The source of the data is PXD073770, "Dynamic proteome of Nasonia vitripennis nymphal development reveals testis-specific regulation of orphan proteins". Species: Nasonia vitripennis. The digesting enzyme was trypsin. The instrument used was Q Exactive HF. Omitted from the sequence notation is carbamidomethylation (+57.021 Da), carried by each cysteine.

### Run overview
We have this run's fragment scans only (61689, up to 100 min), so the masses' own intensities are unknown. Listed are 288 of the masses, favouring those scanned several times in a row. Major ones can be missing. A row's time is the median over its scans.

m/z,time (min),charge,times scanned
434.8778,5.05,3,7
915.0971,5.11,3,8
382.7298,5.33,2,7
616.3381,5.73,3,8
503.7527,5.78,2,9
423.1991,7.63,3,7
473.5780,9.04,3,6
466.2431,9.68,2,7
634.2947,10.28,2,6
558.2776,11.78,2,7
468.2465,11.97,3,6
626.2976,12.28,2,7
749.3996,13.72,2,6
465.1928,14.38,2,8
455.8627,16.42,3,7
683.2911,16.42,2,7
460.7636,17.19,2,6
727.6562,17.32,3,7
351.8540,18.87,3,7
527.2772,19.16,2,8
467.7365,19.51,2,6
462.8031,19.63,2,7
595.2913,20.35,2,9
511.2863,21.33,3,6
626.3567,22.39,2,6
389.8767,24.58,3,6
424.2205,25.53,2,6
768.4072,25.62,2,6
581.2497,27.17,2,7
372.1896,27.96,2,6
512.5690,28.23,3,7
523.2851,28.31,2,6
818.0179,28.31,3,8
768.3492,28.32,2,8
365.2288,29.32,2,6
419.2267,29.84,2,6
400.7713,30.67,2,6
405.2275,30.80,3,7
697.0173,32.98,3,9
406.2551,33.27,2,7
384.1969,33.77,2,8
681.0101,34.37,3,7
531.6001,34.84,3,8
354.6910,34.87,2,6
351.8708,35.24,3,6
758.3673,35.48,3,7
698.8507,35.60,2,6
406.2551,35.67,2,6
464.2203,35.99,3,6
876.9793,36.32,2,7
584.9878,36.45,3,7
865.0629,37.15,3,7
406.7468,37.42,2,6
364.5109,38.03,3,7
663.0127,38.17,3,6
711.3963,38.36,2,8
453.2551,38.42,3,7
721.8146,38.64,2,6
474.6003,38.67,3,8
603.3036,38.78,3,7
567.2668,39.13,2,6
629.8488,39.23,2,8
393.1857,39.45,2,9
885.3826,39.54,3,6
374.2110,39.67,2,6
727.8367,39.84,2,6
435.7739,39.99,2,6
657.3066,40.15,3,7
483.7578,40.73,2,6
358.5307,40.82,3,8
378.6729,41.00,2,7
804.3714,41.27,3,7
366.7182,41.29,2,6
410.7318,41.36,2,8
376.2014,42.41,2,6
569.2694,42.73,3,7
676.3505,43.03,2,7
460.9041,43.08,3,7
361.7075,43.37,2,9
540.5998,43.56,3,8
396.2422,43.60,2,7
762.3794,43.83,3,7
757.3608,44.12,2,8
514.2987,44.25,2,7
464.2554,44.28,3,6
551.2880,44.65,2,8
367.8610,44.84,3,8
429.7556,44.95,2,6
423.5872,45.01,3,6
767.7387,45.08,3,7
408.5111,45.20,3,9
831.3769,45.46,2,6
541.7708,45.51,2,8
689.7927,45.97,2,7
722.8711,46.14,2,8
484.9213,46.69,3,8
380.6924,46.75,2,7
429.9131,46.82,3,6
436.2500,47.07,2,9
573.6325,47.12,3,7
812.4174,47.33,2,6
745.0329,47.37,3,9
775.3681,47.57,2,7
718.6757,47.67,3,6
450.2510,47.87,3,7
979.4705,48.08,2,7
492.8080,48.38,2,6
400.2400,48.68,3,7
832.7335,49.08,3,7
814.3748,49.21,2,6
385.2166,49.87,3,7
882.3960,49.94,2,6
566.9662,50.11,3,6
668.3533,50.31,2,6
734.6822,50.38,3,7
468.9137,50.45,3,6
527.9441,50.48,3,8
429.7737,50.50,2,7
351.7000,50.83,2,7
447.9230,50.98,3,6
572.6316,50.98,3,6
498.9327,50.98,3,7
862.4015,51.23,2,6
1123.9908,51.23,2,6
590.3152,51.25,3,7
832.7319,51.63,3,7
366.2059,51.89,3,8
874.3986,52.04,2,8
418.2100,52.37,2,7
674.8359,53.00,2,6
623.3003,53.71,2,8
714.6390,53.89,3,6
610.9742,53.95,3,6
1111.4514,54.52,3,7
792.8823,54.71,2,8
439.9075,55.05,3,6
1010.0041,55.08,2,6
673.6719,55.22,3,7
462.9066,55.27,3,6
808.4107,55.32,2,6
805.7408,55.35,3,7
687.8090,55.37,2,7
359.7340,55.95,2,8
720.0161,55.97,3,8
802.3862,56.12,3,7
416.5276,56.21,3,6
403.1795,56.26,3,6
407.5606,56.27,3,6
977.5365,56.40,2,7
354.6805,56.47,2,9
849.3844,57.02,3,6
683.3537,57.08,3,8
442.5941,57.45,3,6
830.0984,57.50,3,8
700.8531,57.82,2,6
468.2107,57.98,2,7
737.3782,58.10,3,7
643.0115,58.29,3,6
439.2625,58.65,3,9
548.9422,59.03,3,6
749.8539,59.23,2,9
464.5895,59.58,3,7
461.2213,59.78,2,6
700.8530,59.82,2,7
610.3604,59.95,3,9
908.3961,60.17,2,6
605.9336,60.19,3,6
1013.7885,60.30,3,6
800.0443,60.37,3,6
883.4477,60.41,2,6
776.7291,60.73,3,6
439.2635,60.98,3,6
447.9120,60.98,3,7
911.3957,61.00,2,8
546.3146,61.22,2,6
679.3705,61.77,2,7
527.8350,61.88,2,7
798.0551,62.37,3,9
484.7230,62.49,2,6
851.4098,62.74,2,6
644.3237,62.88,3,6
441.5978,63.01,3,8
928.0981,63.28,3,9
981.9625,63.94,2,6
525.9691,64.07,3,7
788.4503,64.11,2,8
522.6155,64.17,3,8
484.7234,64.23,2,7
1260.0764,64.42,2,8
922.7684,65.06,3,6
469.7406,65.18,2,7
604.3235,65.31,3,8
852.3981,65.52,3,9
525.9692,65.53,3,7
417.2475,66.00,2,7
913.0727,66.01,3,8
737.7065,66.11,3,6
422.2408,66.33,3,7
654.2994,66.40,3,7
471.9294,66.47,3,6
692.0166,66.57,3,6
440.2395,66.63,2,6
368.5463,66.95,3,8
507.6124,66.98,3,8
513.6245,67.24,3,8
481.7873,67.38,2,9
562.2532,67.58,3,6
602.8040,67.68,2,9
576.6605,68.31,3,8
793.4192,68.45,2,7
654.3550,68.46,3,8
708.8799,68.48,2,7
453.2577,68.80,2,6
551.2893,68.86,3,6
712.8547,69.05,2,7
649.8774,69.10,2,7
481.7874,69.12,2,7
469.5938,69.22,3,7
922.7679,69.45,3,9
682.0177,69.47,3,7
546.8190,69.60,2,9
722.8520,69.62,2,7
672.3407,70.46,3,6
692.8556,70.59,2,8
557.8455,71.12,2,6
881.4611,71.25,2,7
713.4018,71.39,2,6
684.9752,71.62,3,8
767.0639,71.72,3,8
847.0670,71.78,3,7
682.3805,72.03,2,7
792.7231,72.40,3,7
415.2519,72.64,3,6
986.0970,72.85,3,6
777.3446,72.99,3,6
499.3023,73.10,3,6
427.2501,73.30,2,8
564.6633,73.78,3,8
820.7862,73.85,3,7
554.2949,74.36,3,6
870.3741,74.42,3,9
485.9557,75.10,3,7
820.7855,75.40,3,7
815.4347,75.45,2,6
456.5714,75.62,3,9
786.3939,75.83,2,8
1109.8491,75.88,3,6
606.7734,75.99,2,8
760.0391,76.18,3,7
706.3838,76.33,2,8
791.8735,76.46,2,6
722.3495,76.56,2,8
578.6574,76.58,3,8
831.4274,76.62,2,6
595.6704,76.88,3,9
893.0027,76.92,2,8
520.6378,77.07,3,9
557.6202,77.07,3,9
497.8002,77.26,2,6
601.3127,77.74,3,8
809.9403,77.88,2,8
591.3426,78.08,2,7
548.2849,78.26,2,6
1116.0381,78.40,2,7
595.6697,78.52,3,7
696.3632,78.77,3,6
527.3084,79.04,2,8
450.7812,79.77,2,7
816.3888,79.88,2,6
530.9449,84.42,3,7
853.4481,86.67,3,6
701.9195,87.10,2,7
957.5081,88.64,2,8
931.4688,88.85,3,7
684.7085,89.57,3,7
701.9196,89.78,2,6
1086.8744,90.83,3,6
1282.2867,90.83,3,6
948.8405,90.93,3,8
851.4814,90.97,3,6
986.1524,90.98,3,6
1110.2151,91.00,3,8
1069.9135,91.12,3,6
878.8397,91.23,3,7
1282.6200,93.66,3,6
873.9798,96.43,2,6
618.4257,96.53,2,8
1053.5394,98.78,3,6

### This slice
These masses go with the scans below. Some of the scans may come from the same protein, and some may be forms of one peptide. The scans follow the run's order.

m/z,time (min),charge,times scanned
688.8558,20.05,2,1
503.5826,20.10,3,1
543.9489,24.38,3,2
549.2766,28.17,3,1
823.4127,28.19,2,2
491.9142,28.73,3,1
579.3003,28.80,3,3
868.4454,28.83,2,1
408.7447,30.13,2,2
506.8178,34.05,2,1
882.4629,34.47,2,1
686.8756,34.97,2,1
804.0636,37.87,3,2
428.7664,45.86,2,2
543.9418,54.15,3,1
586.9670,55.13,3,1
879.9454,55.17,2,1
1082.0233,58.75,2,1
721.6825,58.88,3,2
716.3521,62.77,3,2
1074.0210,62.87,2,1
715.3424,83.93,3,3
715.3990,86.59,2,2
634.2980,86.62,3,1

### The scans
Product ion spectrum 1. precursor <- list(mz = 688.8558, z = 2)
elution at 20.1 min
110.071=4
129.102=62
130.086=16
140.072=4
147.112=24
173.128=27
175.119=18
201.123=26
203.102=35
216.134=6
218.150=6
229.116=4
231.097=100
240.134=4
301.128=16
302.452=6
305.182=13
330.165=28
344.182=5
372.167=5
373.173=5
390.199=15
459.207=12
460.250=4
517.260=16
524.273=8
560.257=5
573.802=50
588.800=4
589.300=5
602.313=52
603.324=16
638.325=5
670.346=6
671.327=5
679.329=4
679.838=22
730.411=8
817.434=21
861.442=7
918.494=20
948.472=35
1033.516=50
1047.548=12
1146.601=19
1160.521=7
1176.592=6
Likeliest peptide: SLEVSEEKATQR
Probability: 0.90
Protein: Tropomyosin 1 (A0A7M7HG96)
Peak labels: 173.128 a2; 175.119 y1; 201.123 b2; 330.165 b3; 524.273 y9^2; 588.800 y10^2; 589.300 y10^2 M+1; 861.442 y7; 948.472 y8; 1047.548 y9; 1176.592 y10

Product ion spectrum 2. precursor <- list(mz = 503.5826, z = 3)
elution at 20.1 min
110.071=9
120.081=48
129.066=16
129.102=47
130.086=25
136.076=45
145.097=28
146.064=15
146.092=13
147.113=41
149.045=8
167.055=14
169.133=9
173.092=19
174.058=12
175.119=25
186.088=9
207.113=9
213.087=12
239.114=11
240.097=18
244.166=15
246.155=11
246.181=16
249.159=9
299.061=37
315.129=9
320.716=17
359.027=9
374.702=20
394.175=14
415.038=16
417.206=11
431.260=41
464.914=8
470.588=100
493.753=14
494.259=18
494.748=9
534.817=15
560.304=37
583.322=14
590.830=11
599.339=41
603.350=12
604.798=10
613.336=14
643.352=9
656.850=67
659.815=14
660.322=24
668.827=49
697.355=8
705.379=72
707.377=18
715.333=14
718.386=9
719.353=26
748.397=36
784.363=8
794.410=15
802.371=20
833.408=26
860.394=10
Likeliest peptide: ATQREESFEGQVK
Probability: 0.99
Protein: Tropomyosin 1 (A0A7M7HG96)
Peak labels: 120.081 immonium F; 129.102 y1-18; 130.086 y1-17; 145.097 a2; 147.113 y1; 173.092 b2; 246.181 y2; 315.129 EGQ internal; 431.260 y4; 560.304 y5; 604.798 y10^2; 668.827 y11^2; 707.377 y6; 715.333 b6; 719.353 y12^2; 784.363 b7-18; 794.410 y7; 802.371 b7

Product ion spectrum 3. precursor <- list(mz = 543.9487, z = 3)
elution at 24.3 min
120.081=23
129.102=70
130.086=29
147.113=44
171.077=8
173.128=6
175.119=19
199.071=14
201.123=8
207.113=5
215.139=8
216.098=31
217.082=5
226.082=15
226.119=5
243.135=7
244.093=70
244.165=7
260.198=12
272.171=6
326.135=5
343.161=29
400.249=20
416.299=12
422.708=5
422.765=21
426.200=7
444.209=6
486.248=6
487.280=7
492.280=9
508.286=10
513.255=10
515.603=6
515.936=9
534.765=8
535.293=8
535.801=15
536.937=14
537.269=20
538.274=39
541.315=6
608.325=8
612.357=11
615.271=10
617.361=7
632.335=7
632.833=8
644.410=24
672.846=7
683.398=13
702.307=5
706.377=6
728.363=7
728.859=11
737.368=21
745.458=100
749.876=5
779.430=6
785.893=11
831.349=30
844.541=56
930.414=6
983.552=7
Likeliest peptide: REEAESEVAALNRR
Probability: 0.99
Protein: Tropomyosin 1 (A0A7M7HG96)
Peak labels: 175.119 y1; 400.249 y7^2; 508.286 y9^2; 538.274 p-17^3; 541.315 y4-17; 608.325 y11^2; 612.357 y5-17; 615.271 b5; 672.846 y12^2; 683.398 y6-17; 702.307 b6; 728.363 b13^2; 728.859 y13-17^2; 737.368 y13^2; 831.349 b7; 930.414 b8

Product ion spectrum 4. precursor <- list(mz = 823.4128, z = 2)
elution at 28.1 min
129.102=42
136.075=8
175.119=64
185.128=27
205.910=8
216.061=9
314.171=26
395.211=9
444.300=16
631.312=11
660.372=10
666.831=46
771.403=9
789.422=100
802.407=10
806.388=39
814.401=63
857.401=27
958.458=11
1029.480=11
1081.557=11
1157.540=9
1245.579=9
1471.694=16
Likeliest peptide: LAEASQAADESERIR
Probability: 0.99
Protein: Tropomyosin 1 (A0A7M7HG96)
Peak labels: 175.119 y1; 185.128 b2; 314.171 b3; 444.300 y3; 631.312 y11^2; 660.372 y5; 666.831 y12^2; 771.403 y6-18; 789.422 y6; 814.401 p-18^2; 857.401 b9; 958.458 y8-17; 1029.480 y9-17; 1157.540 y10-17; 1471.694 b14

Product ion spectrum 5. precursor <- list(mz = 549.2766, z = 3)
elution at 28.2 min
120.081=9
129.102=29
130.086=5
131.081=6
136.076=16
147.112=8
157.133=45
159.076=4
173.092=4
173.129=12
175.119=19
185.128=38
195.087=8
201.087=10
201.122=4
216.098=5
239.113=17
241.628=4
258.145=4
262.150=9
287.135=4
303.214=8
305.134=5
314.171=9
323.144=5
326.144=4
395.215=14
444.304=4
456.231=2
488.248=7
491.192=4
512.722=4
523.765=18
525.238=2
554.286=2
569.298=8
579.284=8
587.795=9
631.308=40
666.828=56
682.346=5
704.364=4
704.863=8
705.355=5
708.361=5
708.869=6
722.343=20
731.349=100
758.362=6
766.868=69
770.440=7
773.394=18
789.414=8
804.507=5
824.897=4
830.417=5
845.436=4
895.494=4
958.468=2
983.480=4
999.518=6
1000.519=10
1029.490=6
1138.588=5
The same neutral mass as scan 4, at another charge and at about the same time. Shared peaks include that scan's b2, b3, y1, y3, y6, y11^2 and y12^2.
Likeliest peptide: LAEASQAADESERIR
Probability: 0.99
Protein: Tropomyosin 1 (A0A7M7HG96)
Peak labels: 131.081 AS-28 internal; 157.133 a2; 159.076 AS internal; 173.092 AE-28 internal; 175.119 y1; 185.128 b2; 201.087 AE internal; 216.098 SQ internal; 287.135 ASQ internal; 314.171 b3; 395.215 y6^2; 444.304 y3; 488.248 y8^2; 523.765 y9^2; 579.284 y10-17^2; 587.795 y10^2; 631.308 y11^2; 666.828 y12^2; 722.343 y13-18^2; 731.349 y13^2; 766.868 y14^2; 789.414 y6; 1029.490 y9-17

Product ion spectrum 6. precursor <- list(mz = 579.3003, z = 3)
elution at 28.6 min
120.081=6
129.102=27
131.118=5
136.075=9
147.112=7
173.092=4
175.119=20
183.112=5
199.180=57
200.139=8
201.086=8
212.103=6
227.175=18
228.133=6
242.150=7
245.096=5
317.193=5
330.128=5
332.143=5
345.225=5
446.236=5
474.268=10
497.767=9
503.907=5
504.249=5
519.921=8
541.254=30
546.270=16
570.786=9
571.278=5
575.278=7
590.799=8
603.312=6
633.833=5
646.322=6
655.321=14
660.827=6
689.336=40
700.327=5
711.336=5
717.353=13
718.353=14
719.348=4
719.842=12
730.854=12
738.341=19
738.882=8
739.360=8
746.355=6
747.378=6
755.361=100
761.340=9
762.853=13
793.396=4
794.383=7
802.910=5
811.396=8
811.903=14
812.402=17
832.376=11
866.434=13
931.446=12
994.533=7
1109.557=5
Likeliest peptide: LIAEEADKKYEEAAR
Probability: 0.99
Protein: Tropomyosin 1 (A0A7M7HG96)
Peak labels: 136.075 immonium Y; 173.092 AE-28 internal; 175.119 y1; 199.180 a2; 201.086 AE internal; 227.175 b2; 317.193 y3; 330.128 AEE internal; 446.236 y4; 497.767 y8^2; 503.907 y13^3; 575.278 y5; 590.799 y10^2; 646.322 y11-18^2; 655.321 y11^2; 711.336 y12-17^2; 719.842 y12^2; 738.341 y6; 746.355 y13-18^2; 755.361 y13^2; 811.903 y14^2; 812.402 y14^2 M+1; 866.434 y7; 994.533 y8; 1109.557 y9

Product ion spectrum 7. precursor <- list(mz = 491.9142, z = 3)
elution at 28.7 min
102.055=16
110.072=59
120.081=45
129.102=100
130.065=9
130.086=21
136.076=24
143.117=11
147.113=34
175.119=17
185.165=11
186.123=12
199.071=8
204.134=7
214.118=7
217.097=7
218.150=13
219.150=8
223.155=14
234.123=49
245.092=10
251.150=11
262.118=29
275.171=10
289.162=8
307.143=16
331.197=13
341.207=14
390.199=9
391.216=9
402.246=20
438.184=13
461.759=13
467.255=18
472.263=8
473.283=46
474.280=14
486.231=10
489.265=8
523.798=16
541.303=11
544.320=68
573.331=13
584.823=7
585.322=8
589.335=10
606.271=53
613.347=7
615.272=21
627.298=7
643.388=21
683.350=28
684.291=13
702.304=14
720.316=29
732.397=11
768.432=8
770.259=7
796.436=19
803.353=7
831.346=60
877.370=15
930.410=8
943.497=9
Relative to scan 3, the neutral mass is about 156.10 Da lighter. Recurring here: that scan's b5, b6, b7, b8 and y1.
Likeliest peptide: REEAESEVAALNR
Probability: 0.99
Protein: Tropomyosin 1 (A0A7M7HG96)
Peak labels: 102.055 immonium E; 175.119 y1; 289.162 y2; 402.246 y3; 473.283 y4; 486.231 b4; 544.320 y5; 615.272 b5; 643.388 y6; 684.291 b6-18; 702.304 b6; 803.353 a7; 831.346 b7; 930.410 b8

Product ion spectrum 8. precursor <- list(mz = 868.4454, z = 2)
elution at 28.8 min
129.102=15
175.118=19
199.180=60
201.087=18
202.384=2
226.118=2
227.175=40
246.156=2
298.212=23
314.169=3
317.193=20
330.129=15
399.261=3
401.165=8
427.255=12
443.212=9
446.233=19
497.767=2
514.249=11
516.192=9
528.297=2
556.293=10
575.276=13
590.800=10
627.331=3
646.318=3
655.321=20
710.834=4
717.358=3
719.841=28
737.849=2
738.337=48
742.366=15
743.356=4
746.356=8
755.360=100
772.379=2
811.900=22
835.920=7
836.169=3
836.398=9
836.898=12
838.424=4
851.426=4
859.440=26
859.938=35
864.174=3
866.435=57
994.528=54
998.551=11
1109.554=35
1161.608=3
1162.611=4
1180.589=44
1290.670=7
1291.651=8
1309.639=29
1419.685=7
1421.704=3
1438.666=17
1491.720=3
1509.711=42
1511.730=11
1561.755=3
The same neutral mass as scan 6, in a different charge state and at about the same time. The peaks in common include that scan's y8, y8^2, y9, y10^2, y11^2, y12^2, y13^2 and y14^2.
Likeliest peptide: LIAEEADKKYEEAAR
Probability: 0.99
Protein: Tropomyosin 1 (A0A7M7HG96)
Peak labels: 175.118 y1; 199.180 a2; 201.087 AE internal; 227.175 b2; 246.156 y2; 298.212 b3; 314.169 IAE internal; 317.193 y3; 330.129 AEE internal; 399.261 a4; 401.165 AEEA internal; 427.255 b4; 443.212 IAEE internal; 446.233 y4; 497.767 y8^2; 528.297 a5; 556.293 b5; 575.276 y5; 590.800 y10^2; 627.331 b6; 646.318 y11-18^2; 655.321 y11^2; 710.834 y12-18^2; 719.841 y12^2; 738.337 y6; 742.366 b7; 746.356 y13-18^2; 755.360 y13^2; 772.379 b14-18^2; 811.900 y14^2; 859.440 p-18^2; 859.938 p-17^2; 866.435 y7; 994.528 y8; 998.551 b9; 1109.554 y9; 1161.608 b10; 1162.611 b10 M+1; 1180.589 y10; 1290.670 b11; 1309.639 y11; 1419.685 b12; 1438.666 y12; 1491.720 y13-18; 1509.711 y13; 1561.755 b14

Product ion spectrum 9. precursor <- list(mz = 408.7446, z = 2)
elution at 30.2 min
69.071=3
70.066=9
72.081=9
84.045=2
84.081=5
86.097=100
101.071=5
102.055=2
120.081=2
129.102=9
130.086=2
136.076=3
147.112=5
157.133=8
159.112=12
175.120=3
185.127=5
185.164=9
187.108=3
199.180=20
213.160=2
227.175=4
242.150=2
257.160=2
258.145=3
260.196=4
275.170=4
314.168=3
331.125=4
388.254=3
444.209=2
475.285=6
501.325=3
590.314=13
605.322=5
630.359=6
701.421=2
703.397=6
Likeliest peptide: ILDSQLK
Probability: 0.99
Protein: Tropomyosin 1 (A0A7M7HG96)
Peak labels: 84.045 immonium Q-17; 84.081 immonium K-17; 86.097 immonium L/I; 101.071 immonium Q; 129.102 y1-18; 130.086 y1-17; 147.112 y1; 199.180 a2; 227.175 b2; 242.150 QL internal; 260.196 y2; 331.125 DSQ internal; 388.254 y3; 444.209 LDSQ internal; 475.285 y4; 590.314 y5; 703.397 y6

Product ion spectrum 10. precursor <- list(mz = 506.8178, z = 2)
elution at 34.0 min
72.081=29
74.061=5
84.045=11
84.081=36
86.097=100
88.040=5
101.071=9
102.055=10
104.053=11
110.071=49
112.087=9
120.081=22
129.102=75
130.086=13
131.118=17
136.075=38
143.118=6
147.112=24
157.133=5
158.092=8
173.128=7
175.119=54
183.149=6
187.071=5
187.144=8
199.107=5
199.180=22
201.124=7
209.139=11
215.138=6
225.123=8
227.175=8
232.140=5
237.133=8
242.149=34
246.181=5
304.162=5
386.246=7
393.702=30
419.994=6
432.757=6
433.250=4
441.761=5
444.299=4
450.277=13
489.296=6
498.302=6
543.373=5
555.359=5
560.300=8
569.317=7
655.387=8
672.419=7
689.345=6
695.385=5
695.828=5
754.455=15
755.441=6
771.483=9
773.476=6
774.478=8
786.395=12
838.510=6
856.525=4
Likeliest peptide: LQVEVLRR
Probability: 0.99
Protein: Tropomyosin 1 (A0A7M7HG96)
Peak labels: 72.081 immonium V; 84.045 immonium E-18; 86.097 immonium L/I; 101.071 immonium Q; 102.055 immonium E; 112.087 immonium R-17; 158.092 y1-17; 175.119 y1; 225.123 b2-17; 242.149 b2; 386.246 y6^2; 441.761 y7-17^2; 444.299 y3; 450.277 y7^2; 498.302 p-17^2; 543.373 y4; 655.387 y5-17; 672.419 y5; 754.455 y6-17; 771.483 y6; 838.510 b7

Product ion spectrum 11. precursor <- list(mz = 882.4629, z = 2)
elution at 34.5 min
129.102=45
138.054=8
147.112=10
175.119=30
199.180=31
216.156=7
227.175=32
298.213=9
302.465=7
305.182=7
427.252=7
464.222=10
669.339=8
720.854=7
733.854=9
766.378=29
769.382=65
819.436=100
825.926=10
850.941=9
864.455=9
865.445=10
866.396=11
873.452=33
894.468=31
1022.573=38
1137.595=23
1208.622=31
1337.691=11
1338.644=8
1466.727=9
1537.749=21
Likeliest peptide: LIAEEADKKYEEVAR
Probability: 0.99
Protein: a variant or close relative of Tropomyosin 1 (A0A7M7HG96)
Peak labels: 175.119 y1; 199.180 a2; 227.175 b2; 298.213 b3; 427.252 b4; 669.339 y11^2; 733.854 y12^2; 766.378 y6; 769.382 y13^2; 825.926 y14^2; 873.452 p-18^2; 894.468 y7; 1022.573 y8; 1137.595 y9; 1208.622 y10; 1337.691 y11; 1466.727 y12; 1537.749 y13

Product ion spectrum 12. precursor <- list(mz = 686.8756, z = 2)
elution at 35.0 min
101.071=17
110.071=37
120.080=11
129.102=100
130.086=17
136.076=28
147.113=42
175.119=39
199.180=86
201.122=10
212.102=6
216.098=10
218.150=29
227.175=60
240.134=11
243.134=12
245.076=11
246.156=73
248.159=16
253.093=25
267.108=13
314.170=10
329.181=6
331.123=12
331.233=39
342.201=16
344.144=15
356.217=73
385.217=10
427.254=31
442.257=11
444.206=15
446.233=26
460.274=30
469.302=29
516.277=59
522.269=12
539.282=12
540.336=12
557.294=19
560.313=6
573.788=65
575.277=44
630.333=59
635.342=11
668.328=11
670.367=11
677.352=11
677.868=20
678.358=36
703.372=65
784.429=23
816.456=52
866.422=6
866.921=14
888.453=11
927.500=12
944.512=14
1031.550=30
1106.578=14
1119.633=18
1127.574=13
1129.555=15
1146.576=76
Relative to scan 9, the neutral mass is about 556.26 Da heavier. The peaks in common include scan 9's b2. Shifted by that mass: that scan's y1 to 703.372 (y6 here), y2 to 816.456 (y7 here), y3 to 944.512 (y8 here), y4 to 1031.550 (y9 here), y5 to 1146.576 (y10 here).
Likeliest peptide: ILDSQLKEAEAR
Probability: 0.99
Protein: Tropomyosin 1 (A0A7M7HG96)
Peak labels: 101.071 immonium Q; 175.119 y1; 199.180 a2; 216.098 SQ internal; 227.175 b2; 246.156 y2; 329.181 SQL internal; 331.123 DSQ internal; 342.201 b3; 444.206 LDSQ internal; 446.233 y4; 516.277 y9^2; 539.282 b5-18; 557.294 b5; 573.788 y10^2; 575.277 y5; 630.333 y11^2; 670.367 b6; 677.868 p-18^2; 678.358 p-17^2; 703.372 y6; 816.456 y7; 927.500 b8; 944.512 y8; 1031.550 y9; 1127.574 b10; 1129.555 y10-17; 1146.576 y10

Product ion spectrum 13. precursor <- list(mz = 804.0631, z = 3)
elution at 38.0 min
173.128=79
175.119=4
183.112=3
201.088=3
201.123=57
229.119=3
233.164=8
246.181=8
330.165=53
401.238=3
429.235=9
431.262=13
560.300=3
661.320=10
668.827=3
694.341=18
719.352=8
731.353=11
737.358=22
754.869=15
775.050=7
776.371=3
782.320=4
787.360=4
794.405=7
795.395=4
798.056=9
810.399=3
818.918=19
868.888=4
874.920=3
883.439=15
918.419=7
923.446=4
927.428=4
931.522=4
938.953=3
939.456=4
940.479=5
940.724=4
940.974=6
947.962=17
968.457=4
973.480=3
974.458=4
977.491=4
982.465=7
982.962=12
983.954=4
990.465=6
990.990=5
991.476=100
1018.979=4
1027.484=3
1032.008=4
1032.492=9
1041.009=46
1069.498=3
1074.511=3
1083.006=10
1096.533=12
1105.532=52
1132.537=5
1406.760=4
Against scan 2, this peptide measures about 901.44 Da heavier. The peaks in common include scan 2's y2, y4, y5, y7, y11^2 and y12^2.
Likeliest peptide: SLEVSEEKATQREESFEGQVK
Probability: 0.99
Protein: Tropomyosin 1 (A0A7M7HG96)
Peak labels: 173.128 a2; 183.112 b2-18; 201.123 b2; 229.119 EV internal; 246.181 y2; 330.165 b3; 401.238 a4; 429.235 b4; 431.262 y4; 560.300 y5; 668.827 y11^2; 694.341 y18^3; 719.352 y12^2; 737.358 y19^3; 754.869 y13^2; 775.050 y20^3; 794.405 y7; 798.056 p-18^3; 810.399 y14-17^2; 818.918 y14^2; 874.920 y15-17^2; 883.439 y15^2; 923.446 y8; 938.953 y16-18^2; 939.456 y16-18^2 M+1; 947.962 y16^2; 973.480 b9; 982.465 y17-18^2; 982.962 y17-17^2; 990.465 b17^2; 991.476 y17^2; 1018.979 b18^2; 1032.008 y18-18^2; 1032.492 y18-17^2; 1041.009 y18^2; 1083.006 b19^2; 1096.533 y19-18^2; 1105.532 y19^2; 1132.537 b20^2

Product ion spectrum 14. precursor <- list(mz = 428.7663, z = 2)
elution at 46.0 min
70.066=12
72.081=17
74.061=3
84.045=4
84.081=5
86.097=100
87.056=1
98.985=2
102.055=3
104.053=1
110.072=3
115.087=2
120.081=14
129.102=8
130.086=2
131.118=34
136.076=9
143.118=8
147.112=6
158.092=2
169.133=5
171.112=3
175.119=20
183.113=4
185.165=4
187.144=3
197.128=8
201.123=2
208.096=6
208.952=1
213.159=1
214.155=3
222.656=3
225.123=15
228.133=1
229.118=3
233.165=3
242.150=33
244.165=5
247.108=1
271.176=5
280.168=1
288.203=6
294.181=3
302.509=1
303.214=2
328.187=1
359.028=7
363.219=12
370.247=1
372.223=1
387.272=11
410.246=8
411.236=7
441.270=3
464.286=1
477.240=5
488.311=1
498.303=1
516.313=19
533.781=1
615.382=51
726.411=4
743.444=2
Relative to scan 10, the neutral mass is about 156.10 Da lighter. The peaks in common include that scan's b2 and y1. Moved by the same mass, divided by the ion's charge: scan 10's y3 to 288.203 (y2 here), y4 to 387.272 (y3 here), y5 to 516.313 (y4 here), y6 to 615.382 (y5 here), y7^2 to 372.223 (y6^2 here).
Likeliest peptide: LQVEVLR
Probability: 0.99
Protein: Tropomyosin 1 (A0A7M7HG96)
Peak labels: 72.081 immonium V; 84.045 immonium E-18; 86.097 immonium L/I; 102.055 immonium E; 158.092 y1-17; 175.119 y1; 185.165 VL-28 internal; 201.123 VE-28 internal; 213.159 VL internal; 214.155 a2; 225.123 b2-17; 228.133 QV internal; 229.118 VE internal; 242.150 b2; 271.176 y2-17; 288.203 y2; 328.187 VEV internal; 363.219 y6-18^2; 370.247 y3-17; 372.223 y6^2; 387.272 y3; 441.270 VEVL internal; 498.303 y4-18; 516.313 y4; 615.382 y5; 726.411 y6-17; 743.444 y6

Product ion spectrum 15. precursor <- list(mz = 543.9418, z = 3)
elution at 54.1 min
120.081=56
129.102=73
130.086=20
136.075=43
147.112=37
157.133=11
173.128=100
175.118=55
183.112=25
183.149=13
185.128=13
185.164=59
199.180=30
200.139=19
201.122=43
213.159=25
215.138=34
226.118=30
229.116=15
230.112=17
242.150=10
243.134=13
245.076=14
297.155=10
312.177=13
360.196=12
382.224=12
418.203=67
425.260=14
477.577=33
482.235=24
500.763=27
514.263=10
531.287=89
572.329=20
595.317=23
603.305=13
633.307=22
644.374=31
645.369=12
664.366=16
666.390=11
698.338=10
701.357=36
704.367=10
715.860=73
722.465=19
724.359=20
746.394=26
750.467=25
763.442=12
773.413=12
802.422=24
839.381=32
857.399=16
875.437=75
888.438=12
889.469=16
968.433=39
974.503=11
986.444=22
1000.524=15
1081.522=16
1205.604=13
Likeliest peptide: EVDRLEDELINER
Probability: 0.99
Protein: a variant or close relative of Tropomyosin 1 (A0A7M7HG96)
Peak labels: 175.118 y1; 201.122 a2; 229.116 b2; 418.203 y3; 482.235 b4-18; 514.263 y4-17; 531.287 y4; 595.317 b5-18; 644.374 y5; 701.357 y11^2; 724.359 b6-18; 773.413 y6; 839.381 b7-18; 857.399 b7; 888.438 y7; 968.433 b8-18; 986.444 b8; 1081.522 b9-18

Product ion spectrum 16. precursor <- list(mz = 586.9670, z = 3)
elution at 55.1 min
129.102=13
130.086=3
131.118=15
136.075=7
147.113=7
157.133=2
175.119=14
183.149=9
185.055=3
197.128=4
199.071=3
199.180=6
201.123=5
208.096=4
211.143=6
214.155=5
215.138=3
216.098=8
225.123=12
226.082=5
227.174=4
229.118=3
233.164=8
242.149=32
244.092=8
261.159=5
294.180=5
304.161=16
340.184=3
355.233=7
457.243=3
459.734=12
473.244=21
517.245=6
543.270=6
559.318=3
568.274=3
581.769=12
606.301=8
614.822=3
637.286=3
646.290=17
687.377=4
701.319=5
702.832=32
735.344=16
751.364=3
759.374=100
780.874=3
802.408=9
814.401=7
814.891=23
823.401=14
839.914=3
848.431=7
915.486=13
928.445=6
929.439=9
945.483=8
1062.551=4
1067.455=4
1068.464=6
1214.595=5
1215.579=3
Likeliest peptide: IQLLEEDLERSEER
Probability: 0.99
Protein: Tropomyosin 1 (A0A7M7HG96)
Peak labels: 175.119 y1; 199.180 LL-28 internal; 214.155 a2; 225.123 b2-17; 227.174 LL internal; 242.149 b2; 304.161 y2; 355.233 b3; 459.734 y7^2; 517.245 y8^2; 581.769 y9^2; 637.286 y10-18^2; 646.290 y10^2; 702.832 y11^2; 759.374 y12^2; 814.401 y13-18^2; 814.891 y13-17^2; 823.401 y13^2
Further peaks fit a co-eluting peptide: LDPLEACISR (2+, m/z 587.30): 229.118 b2; 606.301 y5; 735.344 y6; 848.431 y7; 945.483 y8

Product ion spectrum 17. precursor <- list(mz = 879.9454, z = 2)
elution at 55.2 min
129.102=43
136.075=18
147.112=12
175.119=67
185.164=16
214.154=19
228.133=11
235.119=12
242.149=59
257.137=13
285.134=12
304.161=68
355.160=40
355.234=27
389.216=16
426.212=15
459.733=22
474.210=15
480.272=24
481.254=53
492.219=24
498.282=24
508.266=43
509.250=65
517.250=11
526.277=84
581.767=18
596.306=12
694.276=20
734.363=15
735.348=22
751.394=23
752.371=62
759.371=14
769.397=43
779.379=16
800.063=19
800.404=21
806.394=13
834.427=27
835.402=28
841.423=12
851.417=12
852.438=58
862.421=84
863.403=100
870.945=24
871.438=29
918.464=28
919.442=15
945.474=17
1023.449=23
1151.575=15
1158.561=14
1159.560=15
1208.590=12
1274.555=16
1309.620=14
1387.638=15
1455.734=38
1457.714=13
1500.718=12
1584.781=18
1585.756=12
The same neutral mass as scan 16, at another charge and at about the same time. Shared peaks include that scan's b2, b3, y1, y2, y7^2, y8^2, y9^2 and y12^2.
Likeliest peptide: IQLLEEDLERSEER
Probability: 0.99
Protein: Tropomyosin 1 (A0A7M7HG96)
Peak labels: 175.119 y1; 214.154 a2; 242.149 b2; 304.161 y2; 355.234 b3; 459.733 y7^2; 517.250 y8^2; 581.767 y9^2; 759.371 y12^2; 841.423 b7; 870.945 p-18^2; 871.438 p-17^2; 918.464 y7; 1274.555 y10-17; 1387.638 y11-17; 1455.734 b12; 1500.718 y12-17; 1584.781 b13

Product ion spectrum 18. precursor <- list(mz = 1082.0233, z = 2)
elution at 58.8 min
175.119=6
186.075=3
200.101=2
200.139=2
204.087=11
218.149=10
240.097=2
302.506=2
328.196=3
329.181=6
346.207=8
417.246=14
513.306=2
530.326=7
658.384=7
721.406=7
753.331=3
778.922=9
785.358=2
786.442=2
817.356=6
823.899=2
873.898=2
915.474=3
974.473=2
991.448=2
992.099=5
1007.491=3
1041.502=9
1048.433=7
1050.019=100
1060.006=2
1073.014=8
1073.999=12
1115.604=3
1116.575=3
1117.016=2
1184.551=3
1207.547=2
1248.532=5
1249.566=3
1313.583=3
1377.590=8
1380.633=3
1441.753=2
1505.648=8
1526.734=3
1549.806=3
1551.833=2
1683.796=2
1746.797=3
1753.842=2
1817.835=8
Likeliest peptide: TNM(ox)EDDRVASLEQQLAQAK
Probability: 0.99
Protein: Tropomyosin 1 (A0A7M7HG96)
Peak labels: 200.101 AQ internal; 200.139 y2-18; 218.149 y2; 328.196 y3-18; 329.181 y3-17; 346.207 y3; 417.246 y4; 513.306 y5-17; 530.326 y5; 658.384 y6; 721.406 y13^2; 753.331 b13^2; 778.922 y14^2; 786.442 y7; 817.356 b14^2; 873.898 b15^2; 915.474 y8; 974.473 y17^2; 1048.433 b9; 1050.019 p-64^2; 1073.014 p-18^2; 1115.604 y10; 1184.551 b11-64; 1248.532 b11; 1313.583 b12-64; 1377.590 b12; 1505.648 b13; 1746.797 b15; 1817.835 b16

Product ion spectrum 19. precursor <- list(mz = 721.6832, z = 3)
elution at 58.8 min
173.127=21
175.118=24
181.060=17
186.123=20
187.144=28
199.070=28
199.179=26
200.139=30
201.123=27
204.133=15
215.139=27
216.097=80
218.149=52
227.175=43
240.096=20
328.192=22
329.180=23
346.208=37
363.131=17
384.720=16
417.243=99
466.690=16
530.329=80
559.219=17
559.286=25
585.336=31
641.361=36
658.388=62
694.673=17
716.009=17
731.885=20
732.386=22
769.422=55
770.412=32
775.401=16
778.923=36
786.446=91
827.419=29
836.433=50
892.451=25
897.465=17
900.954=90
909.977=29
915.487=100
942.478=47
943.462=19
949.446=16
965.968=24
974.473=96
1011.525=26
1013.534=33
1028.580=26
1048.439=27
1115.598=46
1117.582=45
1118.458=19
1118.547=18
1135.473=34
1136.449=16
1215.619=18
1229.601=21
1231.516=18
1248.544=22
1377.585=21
Same neutral mass as scan 18, at another charge and at about the same time. Shared peaks include scan 18's y4, y5, y6, y7, y8, y10, y14^2 and y17^2.
Likeliest peptide: TNM(ox)EDDRVASLEQQLAQAK
Probability: 0.99
Protein: Tropomyosin 1 (A0A7M7HG96)
Peak labels: 199.070 b2-17; 200.139 y2-18; 201.123 y2-17; 216.097 b2; 218.149 y2; 329.180 y3-17; 346.208 y3; 363.131 b3; 417.243 y4; 530.329 y5; 641.361 y6-17; 658.388 y6; 716.009 p-17^3; 769.422 y7-17; 770.412 y14-17^2; 778.923 y14^2; 786.446 y7; 827.419 y15-18^2; 836.433 y15^2; 892.451 y16-17^2; 897.465 y8-18; 900.954 y16^2; 915.487 y8; 942.478 y17-64^2; 965.968 y17-17^2; 974.473 y17^2; 1028.580 y9; 1048.439 b9; 1115.598 y10; 1135.473 b10; 1231.516 b11-17; 1248.544 b11; 1377.585 b12

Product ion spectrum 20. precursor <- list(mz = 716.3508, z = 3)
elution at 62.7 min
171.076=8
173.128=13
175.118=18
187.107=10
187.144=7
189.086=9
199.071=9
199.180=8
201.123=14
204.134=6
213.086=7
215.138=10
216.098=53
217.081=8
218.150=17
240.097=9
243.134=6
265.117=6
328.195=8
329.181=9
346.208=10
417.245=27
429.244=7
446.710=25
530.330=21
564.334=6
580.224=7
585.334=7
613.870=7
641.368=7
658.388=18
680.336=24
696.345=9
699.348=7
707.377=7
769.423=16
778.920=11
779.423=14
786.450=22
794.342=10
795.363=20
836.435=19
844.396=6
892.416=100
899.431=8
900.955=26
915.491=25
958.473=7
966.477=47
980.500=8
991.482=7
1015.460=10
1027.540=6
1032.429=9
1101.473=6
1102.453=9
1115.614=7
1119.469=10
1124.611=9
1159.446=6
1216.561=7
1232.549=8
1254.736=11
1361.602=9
Relative to scan 19, the neutral mass is about 16.00 Da lighter. Shared peaks include that scan's y5, y6, y7, y8, y10, y14^2, y15^2 and y16^2. Shifted by that mass, divided by the ion's charge: scan 19's b9 to 1032.429, b10 to 1119.469, b11 to 1232.549, b12 to 1361.602, y17^2 to 966.477.
Likeliest peptide: TNMEDDRVASLEQQLAQAK
Probability: 0.99
Protein: Tropomyosin 1 (A0A7M7HG96)
Peak labels: 199.071 b2-17; 201.123 y2-17; 215.138 LE-28 internal; 216.098 b2; 218.150 y2; 243.134 LE internal; 328.195 y3-18; 329.181 y3-17; 346.208 y3; 417.245 y4; 530.330 y5; 641.368 y6-17; 658.388 y6; 769.423 y7-17; 778.920 y14^2; 779.423 y14^2 M+1; 786.450 y7; 836.435 y15^2; 892.416 b16-18^2; 900.955 y16^2; 915.491 y8; 966.477 y17^2; 1032.429 b9; 1101.473 b10-18; 1102.453 b10-17; 1115.614 y10; 1119.469 b10; 1232.549 b11; 1361.602 b12

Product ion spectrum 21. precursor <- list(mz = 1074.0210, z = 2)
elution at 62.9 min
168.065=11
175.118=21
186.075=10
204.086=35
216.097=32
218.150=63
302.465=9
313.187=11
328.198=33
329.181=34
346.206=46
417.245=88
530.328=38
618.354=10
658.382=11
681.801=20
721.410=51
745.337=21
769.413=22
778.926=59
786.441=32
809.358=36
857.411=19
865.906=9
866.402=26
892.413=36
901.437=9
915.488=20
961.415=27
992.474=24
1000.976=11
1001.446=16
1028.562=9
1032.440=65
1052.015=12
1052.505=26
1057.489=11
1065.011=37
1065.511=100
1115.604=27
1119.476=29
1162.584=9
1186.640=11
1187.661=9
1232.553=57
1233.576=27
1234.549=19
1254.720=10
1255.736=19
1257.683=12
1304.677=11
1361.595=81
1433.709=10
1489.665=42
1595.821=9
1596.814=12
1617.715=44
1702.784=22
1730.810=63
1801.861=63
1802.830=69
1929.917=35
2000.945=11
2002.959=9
The same neutral mass as scan 20, in a different charge state and at about the same time. The peaks in common include scan 20's y3, y4, y5, y6, y7, y8, y10 and y14^2.
Likeliest peptide: TNMEDDRVASLEQQLAQAK
Probability: 0.99
Protein: Tropomyosin 1 (A0A7M7HG96)
Peak labels: 216.097 b2; 218.150 y2; 313.187 QLA internal; 328.198 y3-18; 329.181 y3-17; 346.206 y3; 417.245 y4; 530.328 y5; 658.382 y6; 721.410 y13^2; 745.337 b13^2; 769.413 y7-17; 778.926 y14^2; 786.441 y7; 809.358 b14^2; 865.906 b15^2; 892.413 b16-18^2; 901.437 b16^2; 915.488 y8; 961.415 b8; 992.474 b18-17^2; 1000.976 b18^2; 1028.562 y9; 1032.440 b9; 1065.011 p-18^2; 1065.511 p-17^2; 1115.604 y10; 1119.476 b10; 1186.640 y11; 1232.553 b11; 1361.595 b12; 1489.665 b13; 1617.715 b14; 1730.810 b15; 1801.861 b16; 1929.917 b17; 2000.945 b18

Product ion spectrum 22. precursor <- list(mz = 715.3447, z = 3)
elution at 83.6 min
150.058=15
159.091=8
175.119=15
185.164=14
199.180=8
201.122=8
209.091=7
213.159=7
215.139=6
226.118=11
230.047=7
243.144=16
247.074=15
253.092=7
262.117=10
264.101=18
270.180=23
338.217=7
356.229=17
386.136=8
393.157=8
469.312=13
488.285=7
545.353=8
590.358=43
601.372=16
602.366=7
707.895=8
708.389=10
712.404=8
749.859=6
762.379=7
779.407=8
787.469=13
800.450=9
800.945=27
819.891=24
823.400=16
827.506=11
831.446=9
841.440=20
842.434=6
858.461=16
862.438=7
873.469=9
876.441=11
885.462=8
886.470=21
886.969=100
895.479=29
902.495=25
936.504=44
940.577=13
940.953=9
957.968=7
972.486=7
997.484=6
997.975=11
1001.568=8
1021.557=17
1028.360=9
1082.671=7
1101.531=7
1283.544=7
Likeliest peptide: NKLLQDEMEATLHDLQNM isolated at M+1
Probability: 0.95
Protein: Tropomyosin 1 (A0A7M7HG96)
Peak labels: 150.058 y1; 226.118 b2-17; 243.144 b2; 247.074 y2-17; 264.101 y2; 338.217 b3-18; 356.229 b3; 469.312 b4; 712.404 b6; 762.379 b13^2; 819.891 b14^2; 841.440 b7; 876.441 b15^2; 972.486 b8; 997.484 b17^2; 1101.531 b9

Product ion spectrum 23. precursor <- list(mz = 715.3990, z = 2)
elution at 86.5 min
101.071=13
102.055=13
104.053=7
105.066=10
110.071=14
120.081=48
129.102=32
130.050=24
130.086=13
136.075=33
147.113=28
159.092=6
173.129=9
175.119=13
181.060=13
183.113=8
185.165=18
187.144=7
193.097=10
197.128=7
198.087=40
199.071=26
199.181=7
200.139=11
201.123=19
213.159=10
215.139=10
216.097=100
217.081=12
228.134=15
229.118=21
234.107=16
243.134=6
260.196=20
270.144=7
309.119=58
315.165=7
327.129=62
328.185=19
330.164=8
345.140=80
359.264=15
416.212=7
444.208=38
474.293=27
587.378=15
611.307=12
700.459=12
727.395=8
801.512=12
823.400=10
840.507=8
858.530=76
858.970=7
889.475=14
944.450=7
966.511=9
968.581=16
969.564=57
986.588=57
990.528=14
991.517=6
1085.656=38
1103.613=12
Likeliest peptide: (ac)-SSQVQGTLLDVLK
Probability: 0.99
Protein: Tropomyosin 1 (A0A7M7HG96)
Peak labels: 101.071 immonium Q; 102.055 a1; 129.102 y1-18; 130.050 b1; 130.086 y1-17; 147.113 y1; 185.165 VL-28 internal; 187.144 TL-28 internal; 197.128 TL-18 internal; 198.087 SQ-18 internal; 199.071 b2-18; 200.139 QV-28 internal; 213.159 VL internal; 215.139 TL internal; 216.097 SQ internal; 217.081 b2; 228.134 QV internal; 260.196 y2; 315.165 SQV internal; 327.129 b3-18; 345.140 b3; 359.264 y3; 416.212 a4; 444.208 b4; 474.293 y4; 587.378 y5; 700.459 y6; 801.512 y7; 858.530 y8; 968.581 y9-18; 969.564 y9-17; 986.588 y9; 1085.656 y10
Further peaks fit a co-eluting peptide: DLVITPFRDIIE (2+, m/z 715.90): 229.118 b2; 328.185 b3; 889.475 y7; 990.528 y8; 1103.613 y9

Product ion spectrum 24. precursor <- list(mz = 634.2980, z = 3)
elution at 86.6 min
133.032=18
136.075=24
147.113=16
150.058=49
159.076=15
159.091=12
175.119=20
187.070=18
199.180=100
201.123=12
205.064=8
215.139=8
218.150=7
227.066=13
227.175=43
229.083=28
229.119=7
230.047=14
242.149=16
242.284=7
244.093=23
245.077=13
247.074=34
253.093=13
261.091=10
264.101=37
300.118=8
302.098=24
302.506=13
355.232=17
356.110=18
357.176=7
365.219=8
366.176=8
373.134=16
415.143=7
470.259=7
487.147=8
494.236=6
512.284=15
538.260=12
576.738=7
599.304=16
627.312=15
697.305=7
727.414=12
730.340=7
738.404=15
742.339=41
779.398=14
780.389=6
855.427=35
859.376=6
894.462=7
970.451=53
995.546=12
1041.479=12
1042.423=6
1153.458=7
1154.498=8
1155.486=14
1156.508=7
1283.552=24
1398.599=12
Likeliest peptide: LLQDEMEATLHDLQNM
Probability: 0.99
Protein: Tropomyosin 1 (A0A7M7HG96)
Peak labels: 150.058 y1; 199.180 a2; 227.175 b2; 247.074 y2-17; 264.101 y2; 355.232 b3; 357.176 LQD internal; 366.176 LHD internal; 373.134 QDE internal; 470.259 b4; 494.236 HDLQ internal; 599.304 b5; 730.340 b6; 859.376 b7; 1154.498 y10-17

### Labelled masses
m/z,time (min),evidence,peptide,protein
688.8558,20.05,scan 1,SLEVSEEKATQR,Tropomyosin 1 (A0A7M7HG96)
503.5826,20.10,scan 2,ATQREESFEGQVK,Tropomyosin 1 (A0A7M7HG96)
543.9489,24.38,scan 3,REEAESEVAALNRR,Tropomyosin 1 (A0A7M7HG96)
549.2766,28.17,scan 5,LAEASQAADESERIR,Tropomyosin 1 (A0A7M7HG96)
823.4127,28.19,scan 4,LAEASQAADESERIR,Tropomyosin 1 (A0A7M7HG96)
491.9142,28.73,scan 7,REEAESEVAALNR,Tropomyosin 1 (A0A7M7HG96)
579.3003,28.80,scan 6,LIAEEADKKYEEAAR,Tropomyosin 1 (A0A7M7HG96)
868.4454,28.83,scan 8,LIAEEADKKYEEAAR,Tropomyosin 1 (A0A7M7HG96)
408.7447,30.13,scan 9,ILDSQLK,Tropomyosin 1 (A0A7M7HG96)
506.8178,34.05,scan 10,LQVEVLRR,Tropomyosin 1 (A0A7M7HG96)
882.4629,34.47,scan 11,LIAEEADKKYEEVAR,a variant or close relative of Tropomyosin 1 (A0A7M7HG96)
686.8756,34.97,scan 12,ILDSQLKEAEAR,Tropomyosin 1 (A0A7M7HG96)
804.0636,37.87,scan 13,SLEVSEEKATQREESFEGQVK,Tropomyosin 1 (A0A7M7HG96)
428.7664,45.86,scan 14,LQVEVLR,Tropomyosin 1 (A0A7M7HG96)
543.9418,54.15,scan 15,EVDRLEDELINER,a variant or close relative of Tropomyosin 1 (A0A7M7HG96)
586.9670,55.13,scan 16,IQLLEEDLERSEER,Tropomyosin 1 (A0A7M7HG96)
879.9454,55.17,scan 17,IQLLEEDLERSEER,Tropomyosin 1 (A0A7M7HG96)
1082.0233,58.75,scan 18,TNM(ox)EDDRVASLEQQLAQAK,Tropomyosin 1 (A0A7M7HG96)
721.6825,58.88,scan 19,TNM(ox)EDDRVASLEQQLAQAK,Tropomyosin 1 (A0A7M7HG96)
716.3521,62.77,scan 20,TNMEDDRVASLEQQLAQAK,Tropomyosin 1 (A0A7M7HG96)
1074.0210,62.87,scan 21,TNMEDDRVASLEQQLAQAK,Tropomyosin 1 (A0A7M7HG96)
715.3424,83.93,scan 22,NKLLQDEMEATLHDLQNM isolated at M+1,Tropomyosin 1 (A0A7M7HG96)
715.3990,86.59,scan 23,(ac)-SSQVQGTLLDVLK,Tropomyosin 1 (A0A7M7HG96)
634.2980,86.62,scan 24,LLQDEMEATLHDLQNM,Tropomyosin 1 (A0A7M7HG96)

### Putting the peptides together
- Scans 1, 2, 3, 4, 5, 6, 7, 8, 9, 10, 11, 12, 13, 14, 15, 16, 17, 18, 19, 20, 21, 22, 23 and 24: 18 peptides of Tropomyosin 1 (A0A7M7HG96) or of its close relatives.